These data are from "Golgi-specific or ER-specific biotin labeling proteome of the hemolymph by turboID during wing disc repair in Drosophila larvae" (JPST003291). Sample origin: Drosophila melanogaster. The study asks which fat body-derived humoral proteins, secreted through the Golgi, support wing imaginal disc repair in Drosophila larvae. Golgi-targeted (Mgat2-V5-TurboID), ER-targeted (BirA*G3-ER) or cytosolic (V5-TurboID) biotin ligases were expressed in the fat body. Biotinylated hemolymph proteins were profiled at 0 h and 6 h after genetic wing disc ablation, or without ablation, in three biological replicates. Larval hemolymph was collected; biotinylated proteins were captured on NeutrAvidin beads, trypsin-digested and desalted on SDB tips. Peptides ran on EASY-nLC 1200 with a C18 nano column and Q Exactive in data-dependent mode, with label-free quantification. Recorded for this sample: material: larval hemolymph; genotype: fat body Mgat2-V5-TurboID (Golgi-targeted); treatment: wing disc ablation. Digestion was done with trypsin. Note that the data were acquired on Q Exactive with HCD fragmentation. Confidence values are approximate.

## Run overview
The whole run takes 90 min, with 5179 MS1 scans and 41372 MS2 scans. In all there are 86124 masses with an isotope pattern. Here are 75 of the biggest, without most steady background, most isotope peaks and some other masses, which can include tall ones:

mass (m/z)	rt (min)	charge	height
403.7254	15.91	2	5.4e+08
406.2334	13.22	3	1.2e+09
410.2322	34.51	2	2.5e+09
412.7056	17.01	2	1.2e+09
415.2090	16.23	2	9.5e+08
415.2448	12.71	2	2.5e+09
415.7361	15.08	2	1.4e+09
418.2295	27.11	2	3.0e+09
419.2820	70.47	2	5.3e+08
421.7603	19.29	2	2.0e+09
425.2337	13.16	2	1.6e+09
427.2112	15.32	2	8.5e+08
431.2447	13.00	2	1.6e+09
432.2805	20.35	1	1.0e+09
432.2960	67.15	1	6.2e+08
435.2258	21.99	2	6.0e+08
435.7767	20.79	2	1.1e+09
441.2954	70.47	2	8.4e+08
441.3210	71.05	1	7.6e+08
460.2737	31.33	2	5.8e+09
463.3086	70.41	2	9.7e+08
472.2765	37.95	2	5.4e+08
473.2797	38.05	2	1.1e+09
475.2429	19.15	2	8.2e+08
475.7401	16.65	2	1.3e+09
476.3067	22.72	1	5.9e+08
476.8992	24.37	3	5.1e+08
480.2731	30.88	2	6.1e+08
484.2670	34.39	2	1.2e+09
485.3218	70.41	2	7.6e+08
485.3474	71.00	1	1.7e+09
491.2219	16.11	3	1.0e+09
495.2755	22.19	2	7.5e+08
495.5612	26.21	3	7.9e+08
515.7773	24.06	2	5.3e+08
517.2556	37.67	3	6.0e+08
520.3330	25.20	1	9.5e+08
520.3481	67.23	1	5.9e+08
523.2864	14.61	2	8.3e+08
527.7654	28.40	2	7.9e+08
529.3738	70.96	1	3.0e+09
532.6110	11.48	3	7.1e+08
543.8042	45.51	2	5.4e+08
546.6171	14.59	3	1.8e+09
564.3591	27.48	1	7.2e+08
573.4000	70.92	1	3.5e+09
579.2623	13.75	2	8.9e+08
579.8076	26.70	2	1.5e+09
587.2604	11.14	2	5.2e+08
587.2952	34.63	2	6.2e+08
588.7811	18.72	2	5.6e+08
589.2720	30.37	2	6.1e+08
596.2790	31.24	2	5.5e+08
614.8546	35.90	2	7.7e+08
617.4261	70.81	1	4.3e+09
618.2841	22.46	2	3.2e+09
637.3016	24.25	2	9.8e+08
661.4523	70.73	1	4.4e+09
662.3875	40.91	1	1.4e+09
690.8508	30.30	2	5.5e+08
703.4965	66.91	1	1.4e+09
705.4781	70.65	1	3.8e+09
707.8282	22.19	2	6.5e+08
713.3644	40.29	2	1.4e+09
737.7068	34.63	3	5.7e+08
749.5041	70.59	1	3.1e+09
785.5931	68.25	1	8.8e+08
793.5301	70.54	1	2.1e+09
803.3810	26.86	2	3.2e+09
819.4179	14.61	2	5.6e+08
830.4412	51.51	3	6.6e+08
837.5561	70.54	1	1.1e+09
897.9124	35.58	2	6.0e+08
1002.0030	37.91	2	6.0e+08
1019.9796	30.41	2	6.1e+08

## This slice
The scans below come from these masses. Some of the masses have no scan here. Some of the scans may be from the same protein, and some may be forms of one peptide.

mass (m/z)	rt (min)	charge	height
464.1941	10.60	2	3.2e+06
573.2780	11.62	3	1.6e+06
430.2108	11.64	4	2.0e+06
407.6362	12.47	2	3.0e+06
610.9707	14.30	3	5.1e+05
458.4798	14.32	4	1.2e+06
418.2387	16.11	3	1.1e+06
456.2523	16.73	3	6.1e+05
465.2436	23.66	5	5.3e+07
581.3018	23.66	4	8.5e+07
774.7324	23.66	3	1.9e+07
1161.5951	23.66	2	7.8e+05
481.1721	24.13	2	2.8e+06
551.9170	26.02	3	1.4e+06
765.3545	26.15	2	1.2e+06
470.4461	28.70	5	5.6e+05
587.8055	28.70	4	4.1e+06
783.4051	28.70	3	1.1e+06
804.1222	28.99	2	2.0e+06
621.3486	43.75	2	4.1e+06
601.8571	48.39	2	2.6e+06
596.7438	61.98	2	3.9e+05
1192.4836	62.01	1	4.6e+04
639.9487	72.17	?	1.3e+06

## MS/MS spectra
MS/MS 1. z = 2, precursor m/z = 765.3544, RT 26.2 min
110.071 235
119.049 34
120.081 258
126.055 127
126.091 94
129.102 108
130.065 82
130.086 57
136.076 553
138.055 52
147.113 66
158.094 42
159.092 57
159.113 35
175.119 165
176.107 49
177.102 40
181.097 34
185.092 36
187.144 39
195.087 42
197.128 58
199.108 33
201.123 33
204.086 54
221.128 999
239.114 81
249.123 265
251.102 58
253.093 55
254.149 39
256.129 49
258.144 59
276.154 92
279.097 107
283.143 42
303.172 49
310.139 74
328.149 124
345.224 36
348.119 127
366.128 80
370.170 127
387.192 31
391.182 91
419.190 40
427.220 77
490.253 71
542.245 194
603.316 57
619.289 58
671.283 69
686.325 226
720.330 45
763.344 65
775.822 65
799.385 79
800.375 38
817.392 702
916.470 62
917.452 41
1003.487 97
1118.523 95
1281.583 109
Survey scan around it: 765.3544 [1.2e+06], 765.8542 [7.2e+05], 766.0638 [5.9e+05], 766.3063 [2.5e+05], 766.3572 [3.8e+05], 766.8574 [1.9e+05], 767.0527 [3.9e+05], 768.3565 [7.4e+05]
Peak labels: immonium F (120.08) | y1-18 (129.10) | y1-17 (130.09) | immonium Y (136.08) | y1 (147.11) | int. PT-18 (181.10) | int. VP (197.13) | int. PT (199.11) | a2 (221.13) | b2 (249.12) | int. YD-28 (251.10) | y2-18 (258.14) | y2 (276.15) | int. YD (279.10) | int. PTE-18 (310.14) | int. PTE (328.15) | int. YDS-18 (348.12) | int. YDS (366.13) | y3 (391.18) | int. VPTE (427.22) | y4 (490.25) | int. PTEVD (542.25) | y5 (619.29) | int. PTEVDE (671.28) | y6 (720.33) | y7-18 (799.39) | y7-17 (800.38) | y7 (817.39) | y8 (916.47) | y9 (1003.49) | y10 (1118.52) | y11 (1281.58)
Sequence: TFYDSVPTEVDEK
Assignment confidence: secure
Competing matches: none close
Protein: Uncharacterized protein, isoform B (CG9480, A0A0B4LH29)

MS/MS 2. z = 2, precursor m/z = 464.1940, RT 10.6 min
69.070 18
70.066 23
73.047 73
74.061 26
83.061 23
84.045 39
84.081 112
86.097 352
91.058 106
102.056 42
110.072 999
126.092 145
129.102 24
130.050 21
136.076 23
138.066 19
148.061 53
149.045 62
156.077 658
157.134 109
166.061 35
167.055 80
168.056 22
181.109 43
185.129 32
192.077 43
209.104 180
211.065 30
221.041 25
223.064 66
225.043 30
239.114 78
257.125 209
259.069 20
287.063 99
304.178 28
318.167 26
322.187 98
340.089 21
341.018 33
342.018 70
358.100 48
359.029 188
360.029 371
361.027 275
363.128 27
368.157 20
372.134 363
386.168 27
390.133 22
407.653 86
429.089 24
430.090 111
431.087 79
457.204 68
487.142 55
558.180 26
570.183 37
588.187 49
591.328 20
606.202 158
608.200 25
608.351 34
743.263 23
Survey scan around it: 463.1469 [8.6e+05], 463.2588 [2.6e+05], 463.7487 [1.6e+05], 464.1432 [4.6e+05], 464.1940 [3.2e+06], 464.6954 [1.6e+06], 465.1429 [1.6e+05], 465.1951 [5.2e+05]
Peak labels: immonium T (74.06) | immonium E-18 (84.05) | immonium L/I (86.10) | immonium E (102.06) | immonium H (110.07) | y1-18 (138.07) | y1 (156.08) | a2 (157.13) | int. AH-28 (181.11) | b2 (185.13) | int. AH (209.10) | int. C[+45.9877]A (221.04) | y2-18 (239.11) | y2 (257.13) | int. HC[+45.9877]-28 (259.07) | int. HC[+45.9877] (287.06) | b3-18 (304.18) | b3 (322.19) | int. AHC[+45.9877] (358.10) | y6-18^2 (363.13) | y3-18 (368.16) | y6^2 (372.13) | y3 (386.17) | y7^2 (407.65) | y4 (457.20) | int. HC[+45.9877]AE (487.14) | y5-18 (588.19) | y5 (606.20) | y6 (743.26)
Sequence: IAHC[+45.9877]AETH
Assignment confidence: probable
Competing matches: none close
Protein: General odorant-binding protein 99b (Obp99b, Q9VAI6)

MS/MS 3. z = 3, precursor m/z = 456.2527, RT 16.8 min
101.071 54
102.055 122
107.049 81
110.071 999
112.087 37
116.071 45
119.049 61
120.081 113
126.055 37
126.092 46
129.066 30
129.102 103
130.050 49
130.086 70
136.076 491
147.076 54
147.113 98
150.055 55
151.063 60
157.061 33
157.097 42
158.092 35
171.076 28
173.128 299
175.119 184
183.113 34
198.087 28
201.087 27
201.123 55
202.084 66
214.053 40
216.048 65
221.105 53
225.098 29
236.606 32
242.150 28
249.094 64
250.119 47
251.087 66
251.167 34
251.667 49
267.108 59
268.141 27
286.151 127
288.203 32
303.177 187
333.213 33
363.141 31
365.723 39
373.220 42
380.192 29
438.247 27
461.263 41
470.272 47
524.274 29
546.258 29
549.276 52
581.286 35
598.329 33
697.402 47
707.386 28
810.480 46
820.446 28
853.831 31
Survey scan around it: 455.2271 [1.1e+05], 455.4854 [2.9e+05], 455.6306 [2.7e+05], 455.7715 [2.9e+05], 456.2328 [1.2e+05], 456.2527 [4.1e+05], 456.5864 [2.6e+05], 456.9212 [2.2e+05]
Peak labels: immonium Q (101.07) | immonium H (110.07) | y1-18 (129.10) | y1-17 (130.09) | y1 (147.11) | b2 (202.08) | y3 (333.21) | y8-17^2 (461.26) | y4 (470.27) | y5 (598.33) | y6 (697.40) | y7 (810.48)
Sequence: NSNLQLVQHSVK
Assignment confidence: probable
Competing matches: none close
Protein: General odorant-binding protein 99b (Obp99b, Q9VAI6)

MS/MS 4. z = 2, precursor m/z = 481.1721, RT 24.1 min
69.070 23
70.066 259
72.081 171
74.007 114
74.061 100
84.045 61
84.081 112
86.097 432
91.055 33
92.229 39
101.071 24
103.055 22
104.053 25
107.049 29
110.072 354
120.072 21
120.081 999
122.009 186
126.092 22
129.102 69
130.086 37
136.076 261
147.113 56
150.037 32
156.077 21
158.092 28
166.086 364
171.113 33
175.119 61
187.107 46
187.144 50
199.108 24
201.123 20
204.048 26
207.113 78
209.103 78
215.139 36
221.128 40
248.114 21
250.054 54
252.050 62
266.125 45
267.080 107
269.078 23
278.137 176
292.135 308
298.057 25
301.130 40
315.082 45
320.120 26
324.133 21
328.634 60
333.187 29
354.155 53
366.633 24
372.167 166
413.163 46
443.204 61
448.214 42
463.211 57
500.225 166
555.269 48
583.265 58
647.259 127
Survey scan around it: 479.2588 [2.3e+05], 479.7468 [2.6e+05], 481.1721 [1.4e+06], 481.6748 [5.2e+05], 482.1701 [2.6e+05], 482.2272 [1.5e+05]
Peak labels: immonium M (104.05) | immonium H (110.07) | immonium F (120.08) | immonium Y (136.08) | y1 (166.09) | a2 (207.11) | int. HA (209.10) | int. HAG (266.13) | int. YH (301.13) | y2 (315.08) | b6^2 (324.13) | b3-18 (354.16) | b3 (372.17) | int. HAGM[+15.9949] (413.16) | b4 (443.20) | b5 (500.23) | b6-64 (583.27) | b6 (647.26)
Sequence: AYHAGM[+15.9949]C[+45.9877]F
Assignment confidence: favoured
Competing matches: none close
Protein: General odorant-binding protein 99b (Obp99b, Q9VAI6), if the peptide is right

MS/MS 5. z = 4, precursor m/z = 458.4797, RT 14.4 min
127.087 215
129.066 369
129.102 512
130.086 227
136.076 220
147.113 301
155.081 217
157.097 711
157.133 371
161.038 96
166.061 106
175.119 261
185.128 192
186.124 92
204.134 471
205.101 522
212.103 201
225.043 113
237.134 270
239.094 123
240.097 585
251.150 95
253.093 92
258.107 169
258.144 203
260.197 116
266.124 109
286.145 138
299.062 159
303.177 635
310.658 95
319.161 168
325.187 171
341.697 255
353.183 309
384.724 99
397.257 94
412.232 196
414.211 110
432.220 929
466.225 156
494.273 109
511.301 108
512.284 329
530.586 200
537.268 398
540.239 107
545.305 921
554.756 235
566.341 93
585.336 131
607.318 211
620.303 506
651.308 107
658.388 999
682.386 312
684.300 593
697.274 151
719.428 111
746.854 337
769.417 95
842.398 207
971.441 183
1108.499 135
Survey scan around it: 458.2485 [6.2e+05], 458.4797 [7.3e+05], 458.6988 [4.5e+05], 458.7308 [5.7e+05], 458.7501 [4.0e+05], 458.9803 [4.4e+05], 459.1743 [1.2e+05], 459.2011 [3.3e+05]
Peak labels: y1-18 (129.10) | y1-17 (130.09) | y1 (147.11) | a2 (157.13) | b2 (185.13) | y2-17 (258.14) | y3 (412.23) | y4-17 (494.27) | y4 (511.30) | y14^3 (530.59) | y9^2 (554.76) | y13^2 (746.85) | y7 (842.40) | y8 (971.44) | y9 (1108.50)
Sequence: LAGPGVEVHESDEVHQK
Assignment confidence: secure
Competing matches: none close
Protein: General odorant-binding protein 99b (Obp99b, Q9VAI6)

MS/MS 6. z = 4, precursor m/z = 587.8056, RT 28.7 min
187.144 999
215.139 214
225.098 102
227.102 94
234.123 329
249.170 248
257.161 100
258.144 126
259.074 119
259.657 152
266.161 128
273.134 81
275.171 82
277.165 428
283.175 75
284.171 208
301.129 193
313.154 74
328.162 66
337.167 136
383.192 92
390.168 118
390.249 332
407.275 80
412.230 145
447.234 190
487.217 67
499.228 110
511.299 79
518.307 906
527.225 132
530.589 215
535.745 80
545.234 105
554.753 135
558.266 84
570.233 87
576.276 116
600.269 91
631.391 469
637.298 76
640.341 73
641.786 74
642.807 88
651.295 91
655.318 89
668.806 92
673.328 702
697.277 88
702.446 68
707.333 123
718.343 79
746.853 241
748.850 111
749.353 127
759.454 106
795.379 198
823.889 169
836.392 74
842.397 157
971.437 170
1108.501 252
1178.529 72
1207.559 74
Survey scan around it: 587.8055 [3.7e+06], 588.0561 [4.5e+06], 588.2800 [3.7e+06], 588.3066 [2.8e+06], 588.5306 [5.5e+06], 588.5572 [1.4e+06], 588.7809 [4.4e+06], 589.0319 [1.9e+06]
Compared with scan 5, the neutral mass is about 517.30 Da heavier. Shared peaks include that scan's y3, y4, y7, y8, y9, y9^2, y13^2 and y14^3.
Peak labels: a2 (249.17) | y2-18 (257.16) | y2-17 (258.14) | b4^2 (259.66) | y2 (275.17) | b2 (277.17) | int. PGVE (383.19) | b3 (390.25) | y3 (412.23) | y4 (511.30) | b4 (518.31) | y14^3 (530.59) | y9^2 (554.75) | b5 (631.39) | y5 (640.34) | y11^2 (668.81) | y12^2 (718.34) | y13^2 (746.85) | b7 (759.45) | y14^2 (795.38) | y15^2 (823.89) | y7 (842.40) | y8 (971.44) | y9 (1108.50) | y10 (1207.56)
Sequence: [Delta:H(2)C(2)]-IHIQLAGPGVEVHESDEVHQK
Assignment confidence: probable
Competing matches: none close
Protein: General odorant-binding protein 99b (Obp99b, Q9VAI6)

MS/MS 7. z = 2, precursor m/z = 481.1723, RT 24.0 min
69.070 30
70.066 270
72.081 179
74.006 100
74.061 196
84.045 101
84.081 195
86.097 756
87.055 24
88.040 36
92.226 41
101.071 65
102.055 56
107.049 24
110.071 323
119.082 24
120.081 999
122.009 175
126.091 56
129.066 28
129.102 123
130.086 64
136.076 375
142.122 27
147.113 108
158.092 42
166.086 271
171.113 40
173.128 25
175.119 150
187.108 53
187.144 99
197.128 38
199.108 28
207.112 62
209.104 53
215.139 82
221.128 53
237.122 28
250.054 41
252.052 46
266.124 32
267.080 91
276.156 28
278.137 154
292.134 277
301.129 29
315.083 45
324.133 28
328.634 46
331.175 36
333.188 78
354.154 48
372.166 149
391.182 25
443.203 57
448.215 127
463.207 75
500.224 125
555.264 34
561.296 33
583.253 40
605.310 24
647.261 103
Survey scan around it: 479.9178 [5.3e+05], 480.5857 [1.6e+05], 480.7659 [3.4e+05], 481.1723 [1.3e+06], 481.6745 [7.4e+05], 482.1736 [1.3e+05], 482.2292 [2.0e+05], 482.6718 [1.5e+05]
Peak labels: immonium H (110.07) | immonium F (120.08) | immonium Y (136.08) | y1 (166.09) | a2 (207.11) | int. HAG (266.12) | y2 (315.08) | b6^2 (324.13) | b3-18 (354.15) | b3 (372.17) | b4 (443.20) | b5 (500.22) | b6 (647.26)
Sequence: AYHAGM[+15.9949]C[+45.9877]F
Assignment confidence: uncertain
Competing matches: none close
Protein: General odorant-binding protein 99b (Obp99b, Q9VAI6), if the peptide is right

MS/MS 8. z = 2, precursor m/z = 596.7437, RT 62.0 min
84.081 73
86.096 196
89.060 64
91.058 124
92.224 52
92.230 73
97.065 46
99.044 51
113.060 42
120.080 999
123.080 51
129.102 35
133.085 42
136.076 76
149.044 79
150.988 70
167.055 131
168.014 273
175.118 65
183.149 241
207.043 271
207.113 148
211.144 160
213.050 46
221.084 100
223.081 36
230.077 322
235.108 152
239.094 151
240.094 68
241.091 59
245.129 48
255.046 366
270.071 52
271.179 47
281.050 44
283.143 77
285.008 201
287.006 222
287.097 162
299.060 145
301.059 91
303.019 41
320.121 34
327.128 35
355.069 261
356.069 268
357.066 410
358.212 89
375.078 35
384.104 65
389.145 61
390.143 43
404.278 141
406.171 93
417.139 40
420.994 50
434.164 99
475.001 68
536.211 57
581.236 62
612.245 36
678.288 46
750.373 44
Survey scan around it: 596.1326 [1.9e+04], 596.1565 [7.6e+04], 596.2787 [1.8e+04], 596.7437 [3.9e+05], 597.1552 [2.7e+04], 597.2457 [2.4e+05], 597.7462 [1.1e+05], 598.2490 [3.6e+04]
Peak labels: immonium L/I (86.10) | immonium F (120.08) | y1 (168.01) | b2-17 (213.05) | b2 (230.08) | y2 (255.05) | b3-17 (270.07) | b3 (287.10) | int. DGF (320.12) | int. FPI (358.21) | y3-18 (384.10) | a4 (406.17) | b4-17 (417.14) | b4 (434.16) | b5 (581.24) | y5 (612.25) | b6 (678.29)
Sequence: NDGFFPIFSC[+45.9877]
Assignment confidence: probable
Competing matches: none close
Protein: Phospholipase A2 (CG1672, Q7JX94)

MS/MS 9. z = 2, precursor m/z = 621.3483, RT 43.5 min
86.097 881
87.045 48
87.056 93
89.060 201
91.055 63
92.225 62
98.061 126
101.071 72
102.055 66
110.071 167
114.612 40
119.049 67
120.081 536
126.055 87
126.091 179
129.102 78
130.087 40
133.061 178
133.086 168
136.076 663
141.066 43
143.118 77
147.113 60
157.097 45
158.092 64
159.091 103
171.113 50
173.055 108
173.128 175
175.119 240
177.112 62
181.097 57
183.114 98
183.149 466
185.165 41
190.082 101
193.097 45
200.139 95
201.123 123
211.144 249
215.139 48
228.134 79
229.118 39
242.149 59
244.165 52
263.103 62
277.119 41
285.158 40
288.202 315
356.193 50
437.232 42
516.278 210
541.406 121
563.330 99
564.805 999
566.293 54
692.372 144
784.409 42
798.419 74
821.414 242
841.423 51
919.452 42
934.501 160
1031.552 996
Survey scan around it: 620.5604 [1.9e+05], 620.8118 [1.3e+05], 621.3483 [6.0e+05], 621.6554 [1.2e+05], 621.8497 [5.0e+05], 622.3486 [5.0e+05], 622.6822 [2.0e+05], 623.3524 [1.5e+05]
Peak labels: immonium L/I (86.10) | immonium E (102.06) | immonium F (120.08) | int. GL-28 (143.12) | y1-17 (158.09) | int. GL (171.11) | y1 (175.12) | a2 (183.15) | b2 (211.14) | y2 (288.20) | y9^2 (516.28) | y5 (563.33) | y10^2 (564.81) | y6 (692.37) | y7 (821.41) | y8 (934.50) | y9 (1031.55)
Sequence: IPPLEEAFGLR
Assignment confidence: secure
Competing matches: none close
Protein: Phospholipase A2 (CG1672, Q7JX94)

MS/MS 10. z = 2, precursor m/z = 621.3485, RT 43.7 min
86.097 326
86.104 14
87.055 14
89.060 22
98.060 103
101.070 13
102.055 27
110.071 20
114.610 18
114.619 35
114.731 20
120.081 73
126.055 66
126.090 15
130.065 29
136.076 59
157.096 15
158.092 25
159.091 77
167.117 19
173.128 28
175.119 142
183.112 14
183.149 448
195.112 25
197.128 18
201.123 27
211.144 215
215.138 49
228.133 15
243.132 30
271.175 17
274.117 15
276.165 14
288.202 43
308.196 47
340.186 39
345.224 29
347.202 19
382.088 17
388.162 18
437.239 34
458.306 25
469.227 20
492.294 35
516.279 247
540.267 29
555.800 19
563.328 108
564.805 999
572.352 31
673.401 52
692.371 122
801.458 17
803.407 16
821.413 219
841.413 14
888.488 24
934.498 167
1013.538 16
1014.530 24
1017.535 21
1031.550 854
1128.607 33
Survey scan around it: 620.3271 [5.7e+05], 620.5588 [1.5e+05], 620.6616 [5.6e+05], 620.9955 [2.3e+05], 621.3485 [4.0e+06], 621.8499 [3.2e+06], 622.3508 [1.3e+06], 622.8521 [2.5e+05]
The same precursor as scan 9 and at about the same time. Recurring here: that scan's y2, y5, y6, y7, y8, y9, y9^2 and y10^2.
Peak labels: immonium L/I (86.10) | immonium E (102.06) | immonium F (120.08) | y1-17 (158.09) | int. PP-28 (167.12) | y1 (175.12) | a2 (183.15) | int. PP (195.11) | b2 (211.14) | int. LE-28 (215.14) | int. LE (243.13) | y2-17 (271.18) | y2 (288.20) | b3 (308.20) | int. PLE (340.19) | y3 (345.22) | int. PPLE (437.24) | int. PLEE (469.23) | y4 (492.29) | y9^2 (516.28) | int. PLEEA (540.27) | y10-18^2 (555.80) | y5 (563.33) | y10^2 (564.81) | y6 (692.37) | y7-18 (803.41) | y7 (821.41) | y8 (934.50) | y9-18 (1013.54) | y9-17 (1014.53) | y9 (1031.55) | y10 (1128.61)
Sequence: IPPLEEAFGLR
Assignment confidence: secure
Competing matches: none close
Protein: Phospholipase A2 (CG1672, Q7JX94)

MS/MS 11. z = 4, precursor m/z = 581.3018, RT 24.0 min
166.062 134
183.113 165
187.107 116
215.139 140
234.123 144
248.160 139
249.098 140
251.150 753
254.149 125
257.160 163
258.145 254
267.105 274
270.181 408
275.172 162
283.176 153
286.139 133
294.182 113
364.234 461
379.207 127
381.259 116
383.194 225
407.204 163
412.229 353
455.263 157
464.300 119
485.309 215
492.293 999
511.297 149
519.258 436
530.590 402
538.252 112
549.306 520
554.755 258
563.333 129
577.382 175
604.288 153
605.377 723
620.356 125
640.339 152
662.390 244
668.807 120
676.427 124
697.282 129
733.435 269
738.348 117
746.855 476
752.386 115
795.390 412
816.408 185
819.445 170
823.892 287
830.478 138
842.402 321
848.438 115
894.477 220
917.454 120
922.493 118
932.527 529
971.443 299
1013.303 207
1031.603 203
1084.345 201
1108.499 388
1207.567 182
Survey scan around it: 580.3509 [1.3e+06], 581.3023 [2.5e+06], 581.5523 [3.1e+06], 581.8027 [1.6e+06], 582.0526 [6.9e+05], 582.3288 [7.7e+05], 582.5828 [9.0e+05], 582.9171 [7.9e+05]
Against scan 6, this peptide measures about 26.02 Da lighter. The peaks in common include scan 6's y8, y9, y9^2, y10, y11^2, y13^2, y14^3 and y15^2. Shifted by that mass: that scan's b2 to 251.15, b3 to 364.23, b4 to 492.29, b5 to 605.38, b7 to 733.44.
Peak labels: b2 (251.15) | int. PGV (254.15) | y2-18 (257.16) | y2-17 (258.15) | y2 (275.17) | int. GVE (286.14) | b3 (364.23) | int. HIQ (379.21) | int. PGVE (383.19) | y3 (412.23) | a4 (464.30) | b4 (492.29) | y4 (511.30) | y14^3 (530.59) | b11-18^2 (549.31) | y9^2 (554.76) | a5 (577.38) | y10^2 (604.29) | b5 (605.38) | y5 (640.34) | y11^2 (668.81) | b7 (733.44) | y6-17 (738.35) | y13^2 (746.86) | y15^2 (823.89) | y7 (842.40) | y8 (971.44) | y9 (1108.50) | y10 (1207.57)
Sequence: IHIQLAGPGVEVHESDEVHQK
Assignment confidence: secure
Competing matches: none close
Protein: General odorant-binding protein 99b (Obp99b, Q9VAI6)

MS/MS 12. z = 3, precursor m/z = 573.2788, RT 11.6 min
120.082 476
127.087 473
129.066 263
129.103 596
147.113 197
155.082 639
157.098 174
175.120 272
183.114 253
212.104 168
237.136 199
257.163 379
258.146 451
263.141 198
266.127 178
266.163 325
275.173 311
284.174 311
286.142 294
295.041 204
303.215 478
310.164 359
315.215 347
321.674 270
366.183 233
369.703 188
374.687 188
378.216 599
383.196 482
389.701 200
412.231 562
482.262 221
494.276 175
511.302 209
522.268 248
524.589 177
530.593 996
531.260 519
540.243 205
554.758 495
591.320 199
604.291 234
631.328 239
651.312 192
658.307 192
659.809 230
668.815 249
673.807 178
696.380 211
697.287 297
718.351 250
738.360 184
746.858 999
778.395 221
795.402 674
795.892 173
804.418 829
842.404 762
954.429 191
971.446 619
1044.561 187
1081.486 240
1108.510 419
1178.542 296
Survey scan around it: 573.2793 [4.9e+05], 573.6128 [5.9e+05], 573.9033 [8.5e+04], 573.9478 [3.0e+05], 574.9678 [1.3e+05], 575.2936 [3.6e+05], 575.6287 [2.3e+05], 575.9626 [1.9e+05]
Against scan 5, the neutral mass is about 113.08 Da lighter. Recurring here: that scan's y3, y4, y7, y8, y9, y9^2, y13^2 and y14^3.
Peak labels: b2 (129.07) | y1-18 (129.10) | y1 (147.11) | int. GPG (212.10) | y2-18 (257.16) | y2-17 (258.15) | y2 (275.17) | int. GVE (286.14) | int. PGVE (383.20) | y3 (412.23) | int. PGVEV (482.26) | y4-17 (494.28) | y4 (511.30) | y14^3 (530.59) | y9^2 (554.76) | y10^2 (604.29) | y11-18^2 (659.81) | y11^2 (668.82) | y12^2 (718.35) | y13^2 (746.86) | y7 (842.40) | y8-17 (954.43) | y8 (971.45) | y9 (1108.51)
Sequence: AGPGVEVHESDEVHQK
Assignment confidence: secure
Competing matches: none close
Protein: General odorant-binding protein 99b (Obp99b, Q9VAI6)

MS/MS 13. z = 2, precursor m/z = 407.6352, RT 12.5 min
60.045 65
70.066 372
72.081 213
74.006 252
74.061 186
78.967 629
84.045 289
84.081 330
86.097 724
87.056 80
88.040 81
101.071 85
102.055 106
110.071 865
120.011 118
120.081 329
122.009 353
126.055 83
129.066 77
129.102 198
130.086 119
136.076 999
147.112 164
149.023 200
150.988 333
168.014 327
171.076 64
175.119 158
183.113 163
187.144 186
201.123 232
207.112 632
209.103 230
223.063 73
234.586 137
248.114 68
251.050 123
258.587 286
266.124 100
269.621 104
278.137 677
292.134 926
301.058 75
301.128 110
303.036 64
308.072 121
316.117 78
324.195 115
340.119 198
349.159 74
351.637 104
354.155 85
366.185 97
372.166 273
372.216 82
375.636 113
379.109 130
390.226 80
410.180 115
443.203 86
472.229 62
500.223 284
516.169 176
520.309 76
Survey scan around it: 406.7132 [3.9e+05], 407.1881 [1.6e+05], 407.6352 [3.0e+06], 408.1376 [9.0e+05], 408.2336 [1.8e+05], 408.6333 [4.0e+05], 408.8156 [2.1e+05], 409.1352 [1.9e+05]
Peak labels: immonium H (110.07) | immonium Y (136.08) | y1 (168.01) | a2 (207.11) | y2-64 (251.05) | int. HAG (266.12) | y3-64 (308.07) | b3-18 (354.16) | b3 (372.17) | precursor-64^2 (375.64) | y4-64 (379.11) | b4 (443.20) | a5 (472.23) | b5 (500.22) | y5-64 (516.17)
Sequence: AYHAGM[+15.9949]C[+45.9877]
Assignment confidence: outside chance
Competing matches: none close
Protein: General odorant-binding protein 99b (Obp99b, Q9VAI6), if the peptide is right

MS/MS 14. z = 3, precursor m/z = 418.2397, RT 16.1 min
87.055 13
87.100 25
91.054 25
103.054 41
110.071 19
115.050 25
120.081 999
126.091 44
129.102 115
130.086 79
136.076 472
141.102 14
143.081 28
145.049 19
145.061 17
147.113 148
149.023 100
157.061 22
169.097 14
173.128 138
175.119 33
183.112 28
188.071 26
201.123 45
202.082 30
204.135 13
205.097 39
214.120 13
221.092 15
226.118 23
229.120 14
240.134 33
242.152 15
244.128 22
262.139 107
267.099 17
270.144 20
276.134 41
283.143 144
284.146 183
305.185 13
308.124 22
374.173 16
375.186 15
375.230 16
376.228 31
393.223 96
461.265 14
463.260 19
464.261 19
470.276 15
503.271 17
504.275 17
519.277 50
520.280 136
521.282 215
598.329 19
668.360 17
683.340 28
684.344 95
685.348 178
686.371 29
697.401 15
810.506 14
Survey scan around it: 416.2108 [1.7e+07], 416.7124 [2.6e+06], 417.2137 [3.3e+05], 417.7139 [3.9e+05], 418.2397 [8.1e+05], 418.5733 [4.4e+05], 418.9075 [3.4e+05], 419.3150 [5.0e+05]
Compared with scan 3, this peptide measures about 114.04 Da lighter. The peaks in common include that scan's y1, y4, y5 and y6.
Peak labels: immonium N (87.06) | immonium H (110.07) | y1-18 (129.10) | y1-17 (130.09) | y1 (147.11) | b2 (202.08) | y8-17^2 (461.27) | y4 (470.28) | b9^2 (504.28) | y5 (598.33) | y6 (697.40)
Sequence: SNLQLVQHSVK
Assignment confidence: favoured
Competing matches: none close
Protein: General odorant-binding protein 99b (Obp99b, Q9VAI6), if the peptide is right

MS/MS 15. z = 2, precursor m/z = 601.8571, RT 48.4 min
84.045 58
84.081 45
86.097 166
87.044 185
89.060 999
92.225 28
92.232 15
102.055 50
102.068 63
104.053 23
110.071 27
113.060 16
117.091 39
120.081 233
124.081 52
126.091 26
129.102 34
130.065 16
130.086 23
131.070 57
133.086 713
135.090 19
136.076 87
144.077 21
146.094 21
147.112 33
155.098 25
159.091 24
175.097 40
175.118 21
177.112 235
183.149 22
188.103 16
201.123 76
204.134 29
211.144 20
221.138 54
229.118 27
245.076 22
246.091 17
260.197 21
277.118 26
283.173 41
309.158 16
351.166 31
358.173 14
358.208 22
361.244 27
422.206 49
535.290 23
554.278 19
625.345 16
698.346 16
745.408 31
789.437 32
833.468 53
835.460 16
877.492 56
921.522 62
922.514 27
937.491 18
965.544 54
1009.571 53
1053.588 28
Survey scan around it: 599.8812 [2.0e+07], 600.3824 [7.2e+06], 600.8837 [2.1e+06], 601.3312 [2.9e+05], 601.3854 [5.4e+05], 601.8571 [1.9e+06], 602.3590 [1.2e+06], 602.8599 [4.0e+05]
Peak labels: no assignments
Sequence: unassigned

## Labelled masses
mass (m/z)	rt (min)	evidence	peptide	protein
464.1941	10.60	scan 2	IAHC[+45.9877]AETH	Obp99b
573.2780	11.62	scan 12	AGPGVEVHESDEVHQK	Obp99b
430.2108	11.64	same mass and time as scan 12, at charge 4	AGPGVEVHESDEVHQK	Obp99b
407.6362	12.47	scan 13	AYHAGM[+15.9949]C[+45.9877] (only a guess)	Obp99b, if the peptide is right
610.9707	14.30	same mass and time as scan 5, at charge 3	LAGPGVEVHESDEVHQK	Obp99b
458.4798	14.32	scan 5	LAGPGVEVHESDEVHQK	Obp99b
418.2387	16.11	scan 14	SNLQLVQHSVK (uncertain)	Obp99b, if the peptide is right
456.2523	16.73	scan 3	NSNLQLVQHSVK	Obp99b
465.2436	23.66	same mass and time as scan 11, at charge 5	IHIQLAGPGVEVHESDEVHQK	Obp99b
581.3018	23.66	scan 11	IHIQLAGPGVEVHESDEVHQK	Obp99b
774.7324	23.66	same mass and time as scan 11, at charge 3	IHIQLAGPGVEVHESDEVHQK	Obp99b
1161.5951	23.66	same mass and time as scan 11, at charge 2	IHIQLAGPGVEVHESDEVHQK	Obp99b
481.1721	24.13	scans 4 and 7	AYHAGM[+15.9949]C[+45.9877]F (uncertain)	Obp99b, if the peptide is right
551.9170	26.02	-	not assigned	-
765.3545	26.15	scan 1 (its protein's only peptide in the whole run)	TFYDSVPTEVDEK	Uncharacterized protein, isoform B (A0A0B4LH29) (rests on one peptide)
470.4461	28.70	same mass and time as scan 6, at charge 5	[Delta:H(2)C(2)]-IHIQLAGPGVEVHESDEVHQK	Obp99b
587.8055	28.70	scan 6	[Delta:H(2)C(2)]-IHIQLAGPGVEVHESDEVHQK	Obp99b
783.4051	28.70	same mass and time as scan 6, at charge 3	[Delta:H(2)C(2)]-IHIQLAGPGVEVHESDEVHQK	Obp99b
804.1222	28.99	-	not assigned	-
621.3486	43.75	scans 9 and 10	IPPLEEAFGLR	Phospholipase A2 (Q7JX94)
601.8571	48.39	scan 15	not assigned	-
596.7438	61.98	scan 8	NDGFFPIFSC[+45.9877]	Phospholipase A2 (Q7JX94)
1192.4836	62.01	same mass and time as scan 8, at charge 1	NDGFFPIFSC[+45.9877]	Phospholipase A2 (Q7JX94)
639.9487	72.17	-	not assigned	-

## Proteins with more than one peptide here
- Scans 2, 3, 5, 6, 11 and 12: 5 peptides of General odorant-binding protein 99b (Obp99b, Q9VAI6). These scans cover residues 90-118 and 137-148 of its 149 residues. Scans 4, 7, 13 and 14 may belong here too.
- Scans 8, 9 and 10: 2 peptides of Phospholipase A2 (CG1672, Q7JX94). These scans cover residues 66-86 of its 173 residues.